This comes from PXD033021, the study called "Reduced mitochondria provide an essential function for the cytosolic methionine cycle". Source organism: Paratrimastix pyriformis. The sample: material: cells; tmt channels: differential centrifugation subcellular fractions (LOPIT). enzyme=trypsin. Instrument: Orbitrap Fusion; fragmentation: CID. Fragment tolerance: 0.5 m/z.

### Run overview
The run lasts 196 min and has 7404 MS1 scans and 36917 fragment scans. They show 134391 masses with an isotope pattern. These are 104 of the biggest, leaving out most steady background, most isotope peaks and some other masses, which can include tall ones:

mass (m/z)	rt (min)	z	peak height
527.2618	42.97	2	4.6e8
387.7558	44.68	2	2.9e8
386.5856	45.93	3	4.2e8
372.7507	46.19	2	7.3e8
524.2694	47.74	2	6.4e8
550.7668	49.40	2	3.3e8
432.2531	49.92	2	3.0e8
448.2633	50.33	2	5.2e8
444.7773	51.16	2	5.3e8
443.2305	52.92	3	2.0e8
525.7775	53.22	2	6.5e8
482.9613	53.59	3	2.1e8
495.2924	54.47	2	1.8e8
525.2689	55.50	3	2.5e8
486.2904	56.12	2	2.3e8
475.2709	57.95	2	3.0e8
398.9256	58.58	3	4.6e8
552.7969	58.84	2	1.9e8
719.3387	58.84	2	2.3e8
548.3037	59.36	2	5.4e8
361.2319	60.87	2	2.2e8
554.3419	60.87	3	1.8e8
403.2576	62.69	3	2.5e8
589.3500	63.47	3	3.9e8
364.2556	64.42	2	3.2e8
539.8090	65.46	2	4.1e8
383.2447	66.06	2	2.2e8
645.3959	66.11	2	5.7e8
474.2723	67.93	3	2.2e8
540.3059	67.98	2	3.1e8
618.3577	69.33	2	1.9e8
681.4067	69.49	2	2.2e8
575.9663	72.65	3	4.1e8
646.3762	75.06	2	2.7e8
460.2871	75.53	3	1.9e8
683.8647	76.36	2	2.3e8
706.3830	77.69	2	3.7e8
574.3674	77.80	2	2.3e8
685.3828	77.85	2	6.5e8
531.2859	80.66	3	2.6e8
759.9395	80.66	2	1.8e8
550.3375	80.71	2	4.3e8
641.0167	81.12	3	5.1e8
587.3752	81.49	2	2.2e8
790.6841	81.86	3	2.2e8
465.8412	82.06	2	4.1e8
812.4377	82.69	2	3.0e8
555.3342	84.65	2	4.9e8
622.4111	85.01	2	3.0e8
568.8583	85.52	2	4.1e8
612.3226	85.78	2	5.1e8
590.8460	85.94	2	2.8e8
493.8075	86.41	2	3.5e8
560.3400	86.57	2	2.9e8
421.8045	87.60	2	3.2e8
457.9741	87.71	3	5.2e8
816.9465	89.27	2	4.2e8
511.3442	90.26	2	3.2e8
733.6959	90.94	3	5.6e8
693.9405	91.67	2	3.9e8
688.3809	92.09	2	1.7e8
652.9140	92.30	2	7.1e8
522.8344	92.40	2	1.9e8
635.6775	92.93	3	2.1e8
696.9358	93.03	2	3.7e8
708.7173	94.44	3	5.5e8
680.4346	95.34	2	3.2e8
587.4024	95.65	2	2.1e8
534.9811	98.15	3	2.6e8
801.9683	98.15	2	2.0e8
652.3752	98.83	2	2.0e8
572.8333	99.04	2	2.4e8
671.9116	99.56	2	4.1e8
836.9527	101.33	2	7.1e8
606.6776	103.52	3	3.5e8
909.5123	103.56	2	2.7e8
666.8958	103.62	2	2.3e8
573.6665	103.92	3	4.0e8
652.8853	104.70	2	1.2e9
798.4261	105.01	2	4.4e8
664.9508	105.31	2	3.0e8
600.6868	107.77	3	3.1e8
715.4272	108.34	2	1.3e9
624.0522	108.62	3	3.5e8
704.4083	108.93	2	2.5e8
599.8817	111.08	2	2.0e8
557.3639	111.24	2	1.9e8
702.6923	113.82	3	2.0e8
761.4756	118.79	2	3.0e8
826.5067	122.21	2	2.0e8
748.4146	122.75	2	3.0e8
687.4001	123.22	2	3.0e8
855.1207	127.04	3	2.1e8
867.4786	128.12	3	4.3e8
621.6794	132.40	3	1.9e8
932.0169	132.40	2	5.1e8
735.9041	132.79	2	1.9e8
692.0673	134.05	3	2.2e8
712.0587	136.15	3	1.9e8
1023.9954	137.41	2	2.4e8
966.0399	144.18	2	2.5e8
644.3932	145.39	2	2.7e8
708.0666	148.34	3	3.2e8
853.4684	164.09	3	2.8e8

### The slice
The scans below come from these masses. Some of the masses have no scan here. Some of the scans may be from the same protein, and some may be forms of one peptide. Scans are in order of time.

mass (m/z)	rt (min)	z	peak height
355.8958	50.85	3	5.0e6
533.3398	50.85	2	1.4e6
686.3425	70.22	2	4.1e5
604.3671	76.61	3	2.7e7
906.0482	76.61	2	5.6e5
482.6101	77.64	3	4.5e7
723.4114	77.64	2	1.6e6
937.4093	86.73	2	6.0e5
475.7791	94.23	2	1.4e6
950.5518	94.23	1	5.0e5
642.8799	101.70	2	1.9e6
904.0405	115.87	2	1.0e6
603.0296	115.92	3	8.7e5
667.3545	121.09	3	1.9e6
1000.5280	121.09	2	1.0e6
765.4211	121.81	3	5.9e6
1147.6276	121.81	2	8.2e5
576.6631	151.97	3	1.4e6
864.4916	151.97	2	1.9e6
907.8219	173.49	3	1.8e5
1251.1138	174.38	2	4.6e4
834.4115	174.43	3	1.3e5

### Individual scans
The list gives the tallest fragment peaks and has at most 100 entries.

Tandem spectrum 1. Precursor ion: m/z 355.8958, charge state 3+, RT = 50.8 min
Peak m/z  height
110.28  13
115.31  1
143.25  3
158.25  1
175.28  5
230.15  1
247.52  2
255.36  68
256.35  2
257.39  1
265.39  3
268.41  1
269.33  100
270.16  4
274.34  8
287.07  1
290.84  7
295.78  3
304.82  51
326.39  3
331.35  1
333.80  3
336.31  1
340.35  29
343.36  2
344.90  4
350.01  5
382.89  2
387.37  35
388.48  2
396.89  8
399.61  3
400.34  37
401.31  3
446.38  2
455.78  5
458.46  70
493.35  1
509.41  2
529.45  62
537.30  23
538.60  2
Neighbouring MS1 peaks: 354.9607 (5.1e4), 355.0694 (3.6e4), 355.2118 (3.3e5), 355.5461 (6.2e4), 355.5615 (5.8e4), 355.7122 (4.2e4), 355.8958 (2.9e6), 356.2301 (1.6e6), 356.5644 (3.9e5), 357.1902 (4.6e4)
Matches:
* [+229.1629]-LGHAALVR - secure, 99%
Source protein: T-complex protein 1 subunit epsilon (PAPYR_797, A0ABQ8UUH6)
What each peak is: Imm-H at 110.28 | y_1 at 175.28 | y_5²⁺ at 265.39 | b_3²⁺ at 269.33 | y_2 at 274.34 | b_4²⁺ at 304.82 | y_6²⁺ at 333.80 | b_5²⁺ at 340.35 | y_3 at 387.37 | y_3 M+1 at 388.48 | b_6²⁺ at 396.89 | b_2 at 400.34 | b_2 M+1 at 401.31 | y_4 at 458.46 | y_5 at 529.45 | b_3 at 537.30

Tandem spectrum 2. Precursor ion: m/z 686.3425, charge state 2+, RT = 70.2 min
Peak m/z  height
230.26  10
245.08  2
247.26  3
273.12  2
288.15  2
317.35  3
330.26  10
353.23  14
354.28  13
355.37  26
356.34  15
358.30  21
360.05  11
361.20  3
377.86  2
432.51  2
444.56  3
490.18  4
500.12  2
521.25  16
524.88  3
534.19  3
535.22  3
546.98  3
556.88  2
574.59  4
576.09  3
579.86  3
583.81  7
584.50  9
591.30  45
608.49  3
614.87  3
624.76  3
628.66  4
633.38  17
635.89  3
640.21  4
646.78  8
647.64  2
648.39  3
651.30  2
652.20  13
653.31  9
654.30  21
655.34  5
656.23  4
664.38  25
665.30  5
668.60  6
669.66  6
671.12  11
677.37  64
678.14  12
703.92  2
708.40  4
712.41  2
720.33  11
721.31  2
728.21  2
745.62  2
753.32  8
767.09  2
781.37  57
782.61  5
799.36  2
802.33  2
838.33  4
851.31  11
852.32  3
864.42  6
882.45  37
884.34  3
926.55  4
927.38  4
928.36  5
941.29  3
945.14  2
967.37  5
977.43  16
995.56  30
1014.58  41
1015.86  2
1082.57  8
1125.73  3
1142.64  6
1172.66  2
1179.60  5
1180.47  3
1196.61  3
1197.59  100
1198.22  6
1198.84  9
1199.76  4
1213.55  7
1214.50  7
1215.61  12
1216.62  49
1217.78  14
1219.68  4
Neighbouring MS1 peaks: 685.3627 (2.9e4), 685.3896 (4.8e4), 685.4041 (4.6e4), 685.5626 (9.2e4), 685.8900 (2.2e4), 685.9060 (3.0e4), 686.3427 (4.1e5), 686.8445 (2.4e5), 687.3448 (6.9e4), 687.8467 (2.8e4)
Matches:
* [+229.1629]-QYMETISDR - secure, 99%
Source protein: T-complex protein 1 subunit epsilon (PAPYR_797, A0ABQ8UUH6)
What each peak is: y_2-NH3 at 273.12 | a_1 at 330.26 | b_1 at 358.30 | y_4 at 490.18 | b_2 at 521.25 | y_5 at 591.30 | b_3 at 652.20 | p-H2O²⁺ at 677.37 | y_6 at 720.33 | y_6 M+1 at 721.31 | b_4 at 781.37 | y_7 at 851.31 | y_7 M+1 at 852.32 | b_5-H2O at 864.42 | b_5 at 882.45 | b_6-H2O at 977.43 | b_6 at 995.56 | y_8 at 1014.58 | b_7 at 1082.57 | b_8-H2O at 1179.60 | b_8 at 1197.59

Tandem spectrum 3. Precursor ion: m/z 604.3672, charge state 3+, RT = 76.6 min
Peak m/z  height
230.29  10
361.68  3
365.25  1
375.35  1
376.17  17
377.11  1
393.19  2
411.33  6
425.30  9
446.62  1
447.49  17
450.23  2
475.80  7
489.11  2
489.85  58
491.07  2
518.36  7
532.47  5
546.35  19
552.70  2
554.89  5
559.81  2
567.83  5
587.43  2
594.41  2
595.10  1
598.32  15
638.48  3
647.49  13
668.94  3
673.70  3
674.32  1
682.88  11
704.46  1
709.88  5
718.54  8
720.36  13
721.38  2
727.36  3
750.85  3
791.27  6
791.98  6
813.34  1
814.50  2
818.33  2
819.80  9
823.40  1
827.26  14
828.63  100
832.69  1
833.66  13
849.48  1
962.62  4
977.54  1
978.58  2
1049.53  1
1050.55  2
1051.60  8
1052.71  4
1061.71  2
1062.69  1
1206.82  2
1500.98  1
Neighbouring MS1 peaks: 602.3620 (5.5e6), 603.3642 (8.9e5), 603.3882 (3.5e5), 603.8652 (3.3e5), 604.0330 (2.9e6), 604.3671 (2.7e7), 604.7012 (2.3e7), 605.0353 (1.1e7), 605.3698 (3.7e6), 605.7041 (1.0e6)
Matches:
* [+229.1629]-YK[+229.1629]VEIDSAAK[+229.1629] - secure, 99%
Source protein: T-complex protein 1 subunit epsilon (PAPYR_797, A0ABQ8UUH6)
What each peak is: y_1 at 376.17 | y_1 M+1 at 377.11 | b_1 at 393.19 | b_3²⁺ at 425.30 | y_2 at 447.49 | b_4²⁺ at 489.85 | y_3 at 518.36 | b_5²⁺ at 546.35 | p-H2O³⁺ at 598.32 | b_7-H2O²⁺ at 638.48 | b_7²⁺ at 647.49 | b_8²⁺ at 682.88 | b_9²⁺ at 718.54 | y_5 at 720.36 | y_5 M+1 at 721.38 | y_6 at 833.66 | y_7 at 962.62 | y_8 at 1061.71 | y_8 M+1 at 1062.69 | b_6 at 1206.82

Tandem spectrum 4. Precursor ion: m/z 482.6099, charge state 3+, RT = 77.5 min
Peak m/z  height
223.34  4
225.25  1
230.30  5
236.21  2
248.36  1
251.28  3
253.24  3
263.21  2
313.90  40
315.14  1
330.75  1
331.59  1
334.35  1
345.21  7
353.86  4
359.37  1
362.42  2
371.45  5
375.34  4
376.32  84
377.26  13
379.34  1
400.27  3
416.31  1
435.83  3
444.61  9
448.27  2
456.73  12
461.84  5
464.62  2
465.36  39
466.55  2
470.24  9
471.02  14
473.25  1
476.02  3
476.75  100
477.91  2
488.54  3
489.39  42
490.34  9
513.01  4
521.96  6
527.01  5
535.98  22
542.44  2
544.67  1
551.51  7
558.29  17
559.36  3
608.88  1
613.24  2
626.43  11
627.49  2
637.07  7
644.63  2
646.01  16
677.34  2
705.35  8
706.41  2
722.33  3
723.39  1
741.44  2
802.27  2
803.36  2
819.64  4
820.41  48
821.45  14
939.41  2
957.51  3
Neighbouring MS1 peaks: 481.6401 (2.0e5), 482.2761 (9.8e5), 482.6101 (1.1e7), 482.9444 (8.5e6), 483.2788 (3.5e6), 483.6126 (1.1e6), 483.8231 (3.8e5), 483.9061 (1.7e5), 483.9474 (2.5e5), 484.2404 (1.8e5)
Matches:
* [+229.1629]-DVNFDHIK[+229.1629] - secure, 99%
Source protein: T-complex protein 1 subunit epsilon (PAPYR_797, A0ABQ8UUH6)
What each peak is: y_3²⁺ at 313.90 | b_1 at 345.21 | y_4²⁺ at 371.45 | y_1 at 376.32 | y_1 M+1 at 377.26 | y_5²⁺ at 444.61 | b_6-H2O²⁺ at 470.24 | p-H2O³⁺ at 476.75 | y_2 at 489.39 | y_2 M+1 at 490.34 | b_7²⁺ at 535.98 | y_7²⁺ at 551.51 | b_3 at 558.29 | b_3 M+1 at 559.36 | y_3 at 626.43 | y_3 M+1 at 627.49 | b_4 at 705.35 | b_4 M+1 at 706.41 | y_4 at 741.44 | b_5 at 820.41 | b_5 M+1 at 821.45 | b_6 at 957.51

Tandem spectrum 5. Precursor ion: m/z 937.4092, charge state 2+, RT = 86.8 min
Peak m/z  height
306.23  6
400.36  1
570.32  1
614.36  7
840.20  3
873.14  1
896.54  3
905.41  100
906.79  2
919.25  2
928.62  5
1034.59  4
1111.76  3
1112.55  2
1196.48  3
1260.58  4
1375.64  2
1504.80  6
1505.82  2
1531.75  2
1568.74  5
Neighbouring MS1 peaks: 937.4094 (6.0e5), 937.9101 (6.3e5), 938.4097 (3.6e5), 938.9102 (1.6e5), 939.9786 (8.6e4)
Matches:
* [+229.1629]-LGVDC[+57.0215]METGNM[+15.9949]DMR - probable, 95%
Source protein: T-complex protein 1 subunit epsilon (PAPYR_797, A0ABQ8UUH6)
What each peak is: y_2 at 306.23 | b_2 at 400.36 | b_4 at 614.36 | y_7 at 840.20 | b_6 at 905.41 | p-H2O²⁺ at 928.62 | b_7 at 1034.59 | y_10 at 1260.58 | y_11 at 1375.64 | y_13 at 1531.75 | b_12 at 1568.74

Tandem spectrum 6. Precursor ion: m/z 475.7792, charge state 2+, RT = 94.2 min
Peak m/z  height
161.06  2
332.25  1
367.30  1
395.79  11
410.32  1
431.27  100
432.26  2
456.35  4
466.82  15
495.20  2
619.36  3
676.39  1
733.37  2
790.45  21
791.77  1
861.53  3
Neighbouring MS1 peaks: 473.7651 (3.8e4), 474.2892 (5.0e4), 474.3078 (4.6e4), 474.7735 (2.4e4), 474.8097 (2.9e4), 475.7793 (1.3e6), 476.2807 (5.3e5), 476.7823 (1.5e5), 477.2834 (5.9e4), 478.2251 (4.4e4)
Matches:
* [+229.1629]-IIYGGGAA - secure, 99%
Source protein: T-complex protein 1 subunit epsilon (PAPYR_797, A0ABQ8UUH6)
What each peak is: y_2 at 161.06 | b_2 at 456.35 | p-H2O²⁺ at 466.82 | y_6 at 495.20 | b_3 at 619.36 | b_4 at 676.39 | b_5 at 733.37 | b_6 at 790.45 | b_7 at 861.53

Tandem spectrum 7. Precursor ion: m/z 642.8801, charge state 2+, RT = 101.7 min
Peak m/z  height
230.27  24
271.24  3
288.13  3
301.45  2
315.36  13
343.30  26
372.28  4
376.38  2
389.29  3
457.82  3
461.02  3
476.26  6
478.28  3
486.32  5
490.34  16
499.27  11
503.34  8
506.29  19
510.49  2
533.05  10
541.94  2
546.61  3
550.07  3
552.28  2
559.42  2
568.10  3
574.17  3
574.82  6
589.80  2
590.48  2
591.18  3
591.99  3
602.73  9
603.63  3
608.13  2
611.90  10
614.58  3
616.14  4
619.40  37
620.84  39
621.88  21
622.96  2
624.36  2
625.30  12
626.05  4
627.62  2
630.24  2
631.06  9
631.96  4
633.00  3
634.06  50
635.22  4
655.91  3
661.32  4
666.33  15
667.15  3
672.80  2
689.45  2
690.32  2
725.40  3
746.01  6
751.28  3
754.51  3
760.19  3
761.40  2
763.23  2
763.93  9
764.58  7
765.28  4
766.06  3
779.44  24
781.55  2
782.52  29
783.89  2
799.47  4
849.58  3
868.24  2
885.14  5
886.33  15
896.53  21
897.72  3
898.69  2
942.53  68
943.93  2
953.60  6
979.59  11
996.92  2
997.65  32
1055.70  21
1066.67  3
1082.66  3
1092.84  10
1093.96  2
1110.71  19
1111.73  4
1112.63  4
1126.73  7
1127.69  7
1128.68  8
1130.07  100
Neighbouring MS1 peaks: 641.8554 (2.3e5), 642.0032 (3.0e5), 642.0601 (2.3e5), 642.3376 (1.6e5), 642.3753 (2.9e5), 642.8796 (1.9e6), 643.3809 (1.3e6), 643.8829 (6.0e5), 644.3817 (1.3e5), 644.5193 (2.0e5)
Matches:
* [+229.1629]-LYLYNTIR - secure, 99%
Source protein: T-complex protein 1 subunit epsilon (PAPYR_797, A0ABQ8UUH6)
What each peak is: y_2-NH3 at 271.24 | y_2 at 288.13 | a_1 at 315.36 | b_1 at 343.30 | y_3-NH3 at 372.28 | y_3 at 389.29 | a_2 at 478.28 | y_4-NH3 at 486.32 | y_4 at 503.34 | b_2 at 506.29 | b_3 at 619.40 | p-H2O²⁺ at 634.06 | y_5 at 666.33 | y_5 M+1 at 667.15 | a_4 at 754.51 | y_6 at 779.44 | b_4 at 782.52 | b_5 at 896.53 | b_5 M+1 at 897.72 | y_7 at 942.53 | b_6-H2O at 979.59 | b_6 at 997.65 | a_7 at 1082.66 | b_7 at 1110.71 | b_7 M+1 at 1111.73

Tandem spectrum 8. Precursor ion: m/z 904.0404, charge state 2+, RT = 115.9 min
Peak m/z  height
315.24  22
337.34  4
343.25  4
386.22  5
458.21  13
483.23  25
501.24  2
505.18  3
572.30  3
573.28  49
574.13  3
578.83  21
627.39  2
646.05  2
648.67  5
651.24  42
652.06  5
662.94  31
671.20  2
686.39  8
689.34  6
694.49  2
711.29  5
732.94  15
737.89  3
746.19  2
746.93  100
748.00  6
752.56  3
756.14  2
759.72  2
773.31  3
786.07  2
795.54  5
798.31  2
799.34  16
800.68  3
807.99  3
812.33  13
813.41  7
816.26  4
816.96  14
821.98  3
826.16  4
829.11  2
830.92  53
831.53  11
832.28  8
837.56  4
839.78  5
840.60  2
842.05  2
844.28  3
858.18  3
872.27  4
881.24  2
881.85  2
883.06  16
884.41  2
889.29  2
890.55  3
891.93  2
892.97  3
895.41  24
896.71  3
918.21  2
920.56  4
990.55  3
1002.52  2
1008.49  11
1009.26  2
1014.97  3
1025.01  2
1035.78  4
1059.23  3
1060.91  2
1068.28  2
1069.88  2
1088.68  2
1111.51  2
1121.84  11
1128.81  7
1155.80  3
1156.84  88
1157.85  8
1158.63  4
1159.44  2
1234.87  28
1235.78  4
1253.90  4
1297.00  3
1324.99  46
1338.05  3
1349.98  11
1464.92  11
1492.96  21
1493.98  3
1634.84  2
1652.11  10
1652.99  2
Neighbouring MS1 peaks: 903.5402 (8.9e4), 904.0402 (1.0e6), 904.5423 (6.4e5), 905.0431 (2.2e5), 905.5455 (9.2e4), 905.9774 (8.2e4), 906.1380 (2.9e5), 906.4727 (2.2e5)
Matches:
* [+229.1629]-IDDILK[+229.1629]PAPAPAQ - secure, 99%
Source protein: T-complex protein 1 subunit epsilon (PAPYR_797, A0ABQ8UUH6)
What each peak is: y_3 or a_1 at 315.24 | b_1 at 343.25 | y_4 at 386.22 | b_2 at 458.21 | y_5 at 483.23 | b_3 at 573.28 | b_3 M+1 at 574.13 | b_6²⁺ at 578.83 | y_7 at 651.24 | y_7 M+1 at 652.06 | b_8²⁺ at 662.94 | b_4 at 686.39 | y_12²⁺ at 732.94 | b_10²⁺ at 746.93 | b_5 at 799.34 | b_12²⁺ at 830.92 | p-H2O²⁺ at 895.41 | y_8 at 1008.49 | y_9 at 1121.84 | a_6 at 1128.81 | b_6 at 1156.84 | b_6 M+1 at 1157.85 | y_10 at 1234.87 | b_7 at 1253.90 | b_8 at 1324.99 | y_11 at 1349.98 | y_12 at 1464.92 | b_10 at 1492.96 | b_10 M+1 at 1493.98

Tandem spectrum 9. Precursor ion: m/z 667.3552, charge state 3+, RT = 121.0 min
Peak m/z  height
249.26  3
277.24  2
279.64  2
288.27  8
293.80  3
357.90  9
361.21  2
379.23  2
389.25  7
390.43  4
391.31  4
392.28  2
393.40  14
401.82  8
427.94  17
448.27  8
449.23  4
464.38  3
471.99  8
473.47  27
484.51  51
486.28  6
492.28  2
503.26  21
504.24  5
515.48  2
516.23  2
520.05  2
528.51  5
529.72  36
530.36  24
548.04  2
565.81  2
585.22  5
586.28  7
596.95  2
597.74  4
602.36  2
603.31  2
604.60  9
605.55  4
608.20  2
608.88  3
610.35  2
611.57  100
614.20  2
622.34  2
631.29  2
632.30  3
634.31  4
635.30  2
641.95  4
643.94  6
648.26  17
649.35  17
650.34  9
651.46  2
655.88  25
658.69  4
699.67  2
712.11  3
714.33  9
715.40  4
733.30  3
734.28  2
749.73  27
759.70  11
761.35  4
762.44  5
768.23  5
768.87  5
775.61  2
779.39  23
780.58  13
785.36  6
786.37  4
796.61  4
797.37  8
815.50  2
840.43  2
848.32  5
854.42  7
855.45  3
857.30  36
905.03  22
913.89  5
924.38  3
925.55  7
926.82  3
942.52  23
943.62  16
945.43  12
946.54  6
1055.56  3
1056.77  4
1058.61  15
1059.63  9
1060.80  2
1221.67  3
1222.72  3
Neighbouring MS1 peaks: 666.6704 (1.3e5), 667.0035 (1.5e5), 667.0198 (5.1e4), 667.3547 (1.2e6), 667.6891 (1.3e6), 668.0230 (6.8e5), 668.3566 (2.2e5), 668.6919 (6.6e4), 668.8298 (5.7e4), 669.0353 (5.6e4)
Compared with scan 7, this peptide measures about 715.30 Da heavier. Shared peaks include that scan's y_2, y_3, y_4, y_6 and y_7. Moved by the same mass: scan 7's b_1 to 1058.61 (b_7 here), b_2 to 1221.67 (b_8 here).
Matches:
* [+229.1629]-ENIQAC[+57.0215]LYLYNTIR - secure, 99%
Source protein: T-complex protein 1 subunit epsilon (PAPYR_797, A0ABQ8UUH6)
What each peak is: y_2 at 288.27 | b_4²⁺ at 357.90 | y_3 at 389.25 | b_5²⁺ at 393.40 | y_4-NH3 at 486.28 | y_4 at 503.26 | y_4 M+1 at 504.24 | b_7²⁺ at 529.72 | b_3 at 586.28 | b_8²⁺ at 611.57 | y_10²⁺ at 643.94 | y_5-H2O at 648.26 | b_4 at 714.33 | b_4 M+1 at 715.40 | b_10²⁺ at 749.73 | y_6-NH3 at 762.44 | y_6 at 779.39 | y_6 M+1 at 780.58 | b_5 at 785.36 | b_12²⁺ at 857.30 | y_7 at 942.52 | y_7 M+1 at 943.62 | b_6 at 945.43 | b_6 M+1 at 946.54 | y_8 at 1055.56 | b_7 at 1058.61 | b_7 M+1 at 1059.63 | b_8 at 1221.67

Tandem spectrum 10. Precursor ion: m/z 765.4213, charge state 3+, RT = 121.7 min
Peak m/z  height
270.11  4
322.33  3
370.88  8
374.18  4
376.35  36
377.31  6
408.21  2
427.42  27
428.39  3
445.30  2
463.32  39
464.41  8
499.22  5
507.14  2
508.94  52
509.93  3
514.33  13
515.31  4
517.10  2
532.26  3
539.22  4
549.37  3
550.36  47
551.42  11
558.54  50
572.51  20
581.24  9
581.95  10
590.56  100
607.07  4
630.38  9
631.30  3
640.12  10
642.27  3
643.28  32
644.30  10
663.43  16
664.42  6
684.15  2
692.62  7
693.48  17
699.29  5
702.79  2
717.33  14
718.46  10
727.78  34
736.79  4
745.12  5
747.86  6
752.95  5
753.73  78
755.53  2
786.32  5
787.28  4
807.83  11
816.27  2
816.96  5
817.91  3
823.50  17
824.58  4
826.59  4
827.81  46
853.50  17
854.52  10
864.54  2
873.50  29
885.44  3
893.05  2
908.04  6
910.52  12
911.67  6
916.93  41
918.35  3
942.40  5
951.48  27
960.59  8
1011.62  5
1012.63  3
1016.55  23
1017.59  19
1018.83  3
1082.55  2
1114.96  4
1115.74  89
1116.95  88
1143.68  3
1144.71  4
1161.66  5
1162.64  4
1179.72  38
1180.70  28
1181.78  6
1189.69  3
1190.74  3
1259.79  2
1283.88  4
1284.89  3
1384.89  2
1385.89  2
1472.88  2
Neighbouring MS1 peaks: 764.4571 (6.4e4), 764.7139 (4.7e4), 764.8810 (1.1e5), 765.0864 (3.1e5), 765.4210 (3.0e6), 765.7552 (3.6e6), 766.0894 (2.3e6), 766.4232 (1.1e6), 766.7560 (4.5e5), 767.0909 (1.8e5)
Matches:
* [+229.1629]-DNIAPLYVPATSC[+57.0215]LSSK[+229.1629] - secure, 99%
Source protein: T-complex protein 1 subunit epsilon (PAPYR_797, A0ABQ8UUH6)
What each peak is: b_5²⁺ at 370.88 | y_1 at 376.35 | y_1 M+1 at 377.31 | b_6²⁺ at 427.42 | y_2-H2O at 445.30 | y_2 at 463.32 | y_2 M+1 at 464.41 | b_7²⁺ at 508.94 | y_3 at 550.36 | y_3 M+1 at 551.42 | b_8²⁺ at 558.54 | y_9-H2O²⁺ at 581.24 | y_9²⁺ at 590.56 | y_10²⁺ at 640.12 | b_4 at 643.28 | b_4 M+1 at 644.30 | y_4 at 663.43 | y_4 M+1 at 664.42 | y_5 at 823.50 | y_5 M+1 at 824.58 | y_13²⁺ at 826.59 | b_6 at 853.50 | b_6 M+1 at 854.52 | y_6 at 910.52 | y_6 M+1 at 911.67 | b_15²⁺ at 916.93 | b_16-H2O²⁺ or b_16-NH3²⁺ at 951.48 | y_7 at 1011.62 | y_7 M+1 at 1012.63 | b_7 at 1016.55 | b_7 M+1 at 1017.59 | y_8 at 1082.55 | b_8 at 1115.74 | y_9-H2O at 1161.66 | y_9 at 1179.72 | y_9 M+1 at 1180.70 | b_10 at 1283.88 | b_10 M+1 at 1284.89 | b_11 at 1384.89 | b_11 M+1 at 1385.89

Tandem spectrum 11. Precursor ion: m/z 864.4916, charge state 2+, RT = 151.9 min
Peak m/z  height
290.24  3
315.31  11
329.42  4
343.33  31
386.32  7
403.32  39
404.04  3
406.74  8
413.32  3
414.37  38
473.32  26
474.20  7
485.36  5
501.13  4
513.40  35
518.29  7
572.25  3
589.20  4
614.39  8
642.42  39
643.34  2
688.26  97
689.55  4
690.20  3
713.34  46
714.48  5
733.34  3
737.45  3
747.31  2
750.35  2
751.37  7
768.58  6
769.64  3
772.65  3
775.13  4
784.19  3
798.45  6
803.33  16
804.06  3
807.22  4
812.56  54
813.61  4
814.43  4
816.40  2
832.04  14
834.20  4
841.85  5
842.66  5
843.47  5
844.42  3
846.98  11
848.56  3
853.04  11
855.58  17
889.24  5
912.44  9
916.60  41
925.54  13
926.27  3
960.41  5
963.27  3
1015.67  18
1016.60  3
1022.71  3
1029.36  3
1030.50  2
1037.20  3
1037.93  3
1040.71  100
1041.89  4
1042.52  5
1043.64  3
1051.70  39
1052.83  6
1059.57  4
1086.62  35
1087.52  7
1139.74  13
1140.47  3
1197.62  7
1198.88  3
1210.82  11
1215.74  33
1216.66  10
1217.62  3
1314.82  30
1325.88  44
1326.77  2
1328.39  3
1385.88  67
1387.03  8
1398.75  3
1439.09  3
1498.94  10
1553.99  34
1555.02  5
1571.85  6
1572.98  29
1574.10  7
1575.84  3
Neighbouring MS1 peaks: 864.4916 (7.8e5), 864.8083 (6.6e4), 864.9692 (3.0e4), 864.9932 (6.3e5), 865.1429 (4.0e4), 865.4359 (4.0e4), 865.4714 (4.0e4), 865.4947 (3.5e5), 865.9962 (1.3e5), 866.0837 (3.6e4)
Matches:
* [+229.1629]-IAVEAVLDVADLDR - secure, 99%
Source protein: T-complex protein 1 subunit epsilon (PAPYR_797, A0ABQ8UUH6)
What each peak is: y_2 at 290.24 | a_1 at 315.31 | b_1 at 343.33 | y_3 at 403.32 | b_2 at 414.37 | a_3 at 485.36 | b_3 at 513.40 | y_4 at 518.29 | y_5-NH3 at 572.25 | a_4 at 614.39 | b_4 at 642.42 | b_4 M+1 at 643.34 | y_6 at 688.26 | b_5 at 713.34 | b_5 M+1 at 714.48 | y_7 at 803.33 | b_6 at 812.56 | b_6 M+1 at 813.61 | p-H2O²⁺ at 855.58 | y_8 at 916.60 | b_7 at 925.54 | y_9 at 1015.67 | y_9 M+1 at 1016.60 | b_8-H2O at 1022.71 | b_8 at 1040.71 | b_8 M+1 at 1041.89 | y_10 at 1086.62 | y_10 M+1 at 1087.52 | b_9 at 1139.74 | y_11-H2O at 1197.62 | b_10 at 1210.82 | y_11 at 1215.74 | y_11 M+1 at 1216.66 | y_12 at 1314.82 | b_11 at 1325.88 | b_11 M+1 at 1326.77 | y_13 at 1385.88 | y_13 M+1 at 1387.03 | b_13 at 1553.99 | b_13 M+1 at 1555.02

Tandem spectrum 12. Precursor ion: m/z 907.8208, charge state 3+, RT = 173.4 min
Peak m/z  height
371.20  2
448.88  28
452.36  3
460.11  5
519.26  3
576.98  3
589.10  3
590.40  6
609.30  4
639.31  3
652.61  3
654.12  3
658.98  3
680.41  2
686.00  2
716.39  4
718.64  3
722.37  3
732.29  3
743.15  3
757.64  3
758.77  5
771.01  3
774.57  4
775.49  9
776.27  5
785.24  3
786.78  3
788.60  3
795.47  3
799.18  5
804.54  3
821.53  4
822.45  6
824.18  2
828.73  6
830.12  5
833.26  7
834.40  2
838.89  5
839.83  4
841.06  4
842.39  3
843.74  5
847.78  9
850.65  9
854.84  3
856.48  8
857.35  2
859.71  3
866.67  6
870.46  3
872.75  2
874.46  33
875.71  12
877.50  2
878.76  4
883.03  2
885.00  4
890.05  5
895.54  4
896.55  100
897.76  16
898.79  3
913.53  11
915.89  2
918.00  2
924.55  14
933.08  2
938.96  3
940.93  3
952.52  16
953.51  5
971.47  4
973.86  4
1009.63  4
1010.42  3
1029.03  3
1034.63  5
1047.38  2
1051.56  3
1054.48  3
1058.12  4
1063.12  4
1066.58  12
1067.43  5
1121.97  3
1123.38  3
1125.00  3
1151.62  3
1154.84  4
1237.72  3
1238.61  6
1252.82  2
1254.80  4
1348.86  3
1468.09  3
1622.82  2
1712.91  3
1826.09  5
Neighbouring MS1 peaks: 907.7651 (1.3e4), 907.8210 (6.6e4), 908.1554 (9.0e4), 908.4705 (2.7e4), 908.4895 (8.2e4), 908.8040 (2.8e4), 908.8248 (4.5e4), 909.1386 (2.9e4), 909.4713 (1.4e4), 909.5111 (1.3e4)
Matches:
* AFADALDAVPVALAENSGLPPIETLAR - probable, 90%
Source protein: T-complex protein 1 subunit epsilon (PAPYR_797, A0ABQ8UUH6)
What each peak is: y_8²⁺ at 448.88 | b_8 at 775.49 | b_18-H2O²⁺ at 847.78 | b_9-H2O at 856.48 | b_9-H2O M+1 at 857.35 | b_9 at 874.46 | y_17²⁺ at 875.71 | y_8 at 896.55 | b_19²⁺ at 913.53 | y_18²⁺ at 924.55 | b_10 at 971.47 | y_10 at 1066.58 | y_10 M+1 at 1067.43 | b_13 at 1254.80 | b_18 at 1712.91 | b_19 at 1826.09

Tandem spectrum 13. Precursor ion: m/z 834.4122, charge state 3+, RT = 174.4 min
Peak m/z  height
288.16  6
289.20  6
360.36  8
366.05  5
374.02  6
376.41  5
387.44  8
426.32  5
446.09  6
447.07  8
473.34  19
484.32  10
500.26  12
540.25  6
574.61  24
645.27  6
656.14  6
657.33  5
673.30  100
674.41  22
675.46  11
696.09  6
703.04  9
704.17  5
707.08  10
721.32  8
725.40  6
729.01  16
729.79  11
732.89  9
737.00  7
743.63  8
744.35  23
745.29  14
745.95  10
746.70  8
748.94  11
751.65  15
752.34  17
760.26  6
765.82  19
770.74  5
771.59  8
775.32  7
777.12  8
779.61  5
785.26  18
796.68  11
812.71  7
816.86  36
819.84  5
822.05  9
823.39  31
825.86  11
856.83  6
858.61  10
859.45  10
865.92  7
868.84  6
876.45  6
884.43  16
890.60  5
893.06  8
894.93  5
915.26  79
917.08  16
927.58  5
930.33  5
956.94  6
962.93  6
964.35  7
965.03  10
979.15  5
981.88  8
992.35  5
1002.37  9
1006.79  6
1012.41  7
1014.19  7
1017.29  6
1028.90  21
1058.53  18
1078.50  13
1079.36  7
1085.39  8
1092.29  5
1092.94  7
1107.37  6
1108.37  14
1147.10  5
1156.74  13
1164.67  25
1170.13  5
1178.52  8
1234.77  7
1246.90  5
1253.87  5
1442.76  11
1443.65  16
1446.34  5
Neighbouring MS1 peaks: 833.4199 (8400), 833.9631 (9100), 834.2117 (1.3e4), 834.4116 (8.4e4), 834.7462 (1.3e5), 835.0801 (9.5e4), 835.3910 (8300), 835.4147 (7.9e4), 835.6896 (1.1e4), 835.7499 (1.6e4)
Matches:
* [+42.0106]-M[+15.9949]QQQVPVFYDEYGNPFIVLR - secure, 99%
Source protein: T-complex protein 1 subunit epsilon (PAPYR_797, A0ABQ8UUH6)
What each peak is: y_2 at 288.16 | b_3 at 446.09 | y_4 at 500.26 | b_5-NH3 at 656.14 | b_5 at 673.30 | b_5 M+1 at 674.41 | y_12²⁺ at 743.63 | y_6 at 744.35 | y_6 M+1 at 745.29 | b_6-H2O at 752.34 | y_13²⁺ at 816.86 | y_7 at 858.61 | y_8 or y_15²⁺ at 915.26 | y_16²⁺ at 964.35 | y_17²⁺ at 1028.90 | y_9 at 1078.50 | y_9 M+1 at 1079.36 | y_19²⁺ at 1156.74

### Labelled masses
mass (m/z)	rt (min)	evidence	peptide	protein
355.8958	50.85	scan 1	[+229.1629]-LGHAALVR	T-complex protein 1 subunit epsilon (A0ABQ8UUH6)
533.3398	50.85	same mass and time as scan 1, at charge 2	[+229.1629]-LGHAALVR	T-complex protein 1 subunit epsilon (A0ABQ8UUH6)
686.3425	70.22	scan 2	[+229.1629]-QYMETISDR	T-complex protein 1 subunit epsilon (A0ABQ8UUH6)
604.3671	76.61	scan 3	[+229.1629]-YK[+229.1629]VEIDSAAK[+229.1629]	T-complex protein 1 subunit epsilon (A0ABQ8UUH6)
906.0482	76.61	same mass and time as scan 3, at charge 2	[+229.1629]-YK[+229.1629]VEIDSAAK[+229.1629]	T-complex protein 1 subunit epsilon (A0ABQ8UUH6)
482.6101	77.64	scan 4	[+229.1629]-DVNFDHIK[+229.1629]	T-complex protein 1 subunit epsilon (A0ABQ8UUH6)
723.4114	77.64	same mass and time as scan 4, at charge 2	[+229.1629]-DVNFDHIK[+229.1629]	T-complex protein 1 subunit epsilon (A0ABQ8UUH6)
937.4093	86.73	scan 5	[+229.1629]-LGVDC[+57.0215]METGNM[+15.9949]DMR	T-complex protein 1 subunit epsilon (A0ABQ8UUH6)
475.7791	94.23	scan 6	[+229.1629]-IIYGGGAA	T-complex protein 1 subunit epsilon (A0ABQ8UUH6)
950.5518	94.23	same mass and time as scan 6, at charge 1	[+229.1629]-IIYGGGAA	T-complex protein 1 subunit epsilon (A0ABQ8UUH6)
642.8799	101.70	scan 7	[+229.1629]-LYLYNTIR	T-complex protein 1 subunit epsilon (A0ABQ8UUH6)
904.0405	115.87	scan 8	[+229.1629]-IDDILK[+229.1629]PAPAPAQ	T-complex protein 1 subunit epsilon (A0ABQ8UUH6)
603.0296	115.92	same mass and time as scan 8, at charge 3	[+229.1629]-IDDILK[+229.1629]PAPAPAQ	T-complex protein 1 subunit epsilon (A0ABQ8UUH6)
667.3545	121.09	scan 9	[+229.1629]-ENIQAC[+57.0215]LYLYNTIR	T-complex protein 1 subunit epsilon (A0ABQ8UUH6)
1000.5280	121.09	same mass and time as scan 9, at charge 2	[+229.1629]-ENIQAC[+57.0215]LYLYNTIR	T-complex protein 1 subunit epsilon (A0ABQ8UUH6)
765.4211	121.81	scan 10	[+229.1629]-DNIAPLYVPATSC[+57.0215]LSSK[+229.1629]	T-complex protein 1 subunit epsilon (A0ABQ8UUH6)
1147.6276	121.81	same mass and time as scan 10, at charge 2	[+229.1629]-DNIAPLYVPATSC[+57.0215]LSSK[+229.1629]	T-complex protein 1 subunit epsilon (A0ABQ8UUH6)
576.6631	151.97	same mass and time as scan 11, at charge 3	[+229.1629]-IAVEAVLDVADLDR	T-complex protein 1 subunit epsilon (A0ABQ8UUH6)
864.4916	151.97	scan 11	[+229.1629]-IAVEAVLDVADLDR	T-complex protein 1 subunit epsilon (A0ABQ8UUH6)
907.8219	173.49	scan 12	AFADALDAVPVALAENSGLPPIETLAR	T-complex protein 1 subunit epsilon (A0ABQ8UUH6)
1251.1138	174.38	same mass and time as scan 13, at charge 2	[+42.0106]-M[+15.9949]QQQVPVFYDEYGNPFIVLR	T-complex protein 1 subunit epsilon (A0ABQ8UUH6)
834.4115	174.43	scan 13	[+42.0106]-M[+15.9949]QQQVPVFYDEYGNPFIVLR	T-complex protein 1 subunit epsilon (A0ABQ8UUH6)

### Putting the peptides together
- Scans 1, 2, 3, 4, 5, 6, 7, 8, 9, 10, 11, 12 and 13: 13 peptides of T-complex protein 1 subunit epsilon (PAPYR_797, A0ABQ8UUH6). These scans cover residues 1-20, 36-49, 146-154, 160-176, 188-201, 203-210, 264-273, 353-360, 419-426, 451-477, 490-503 and 531-543 of its 543 residues.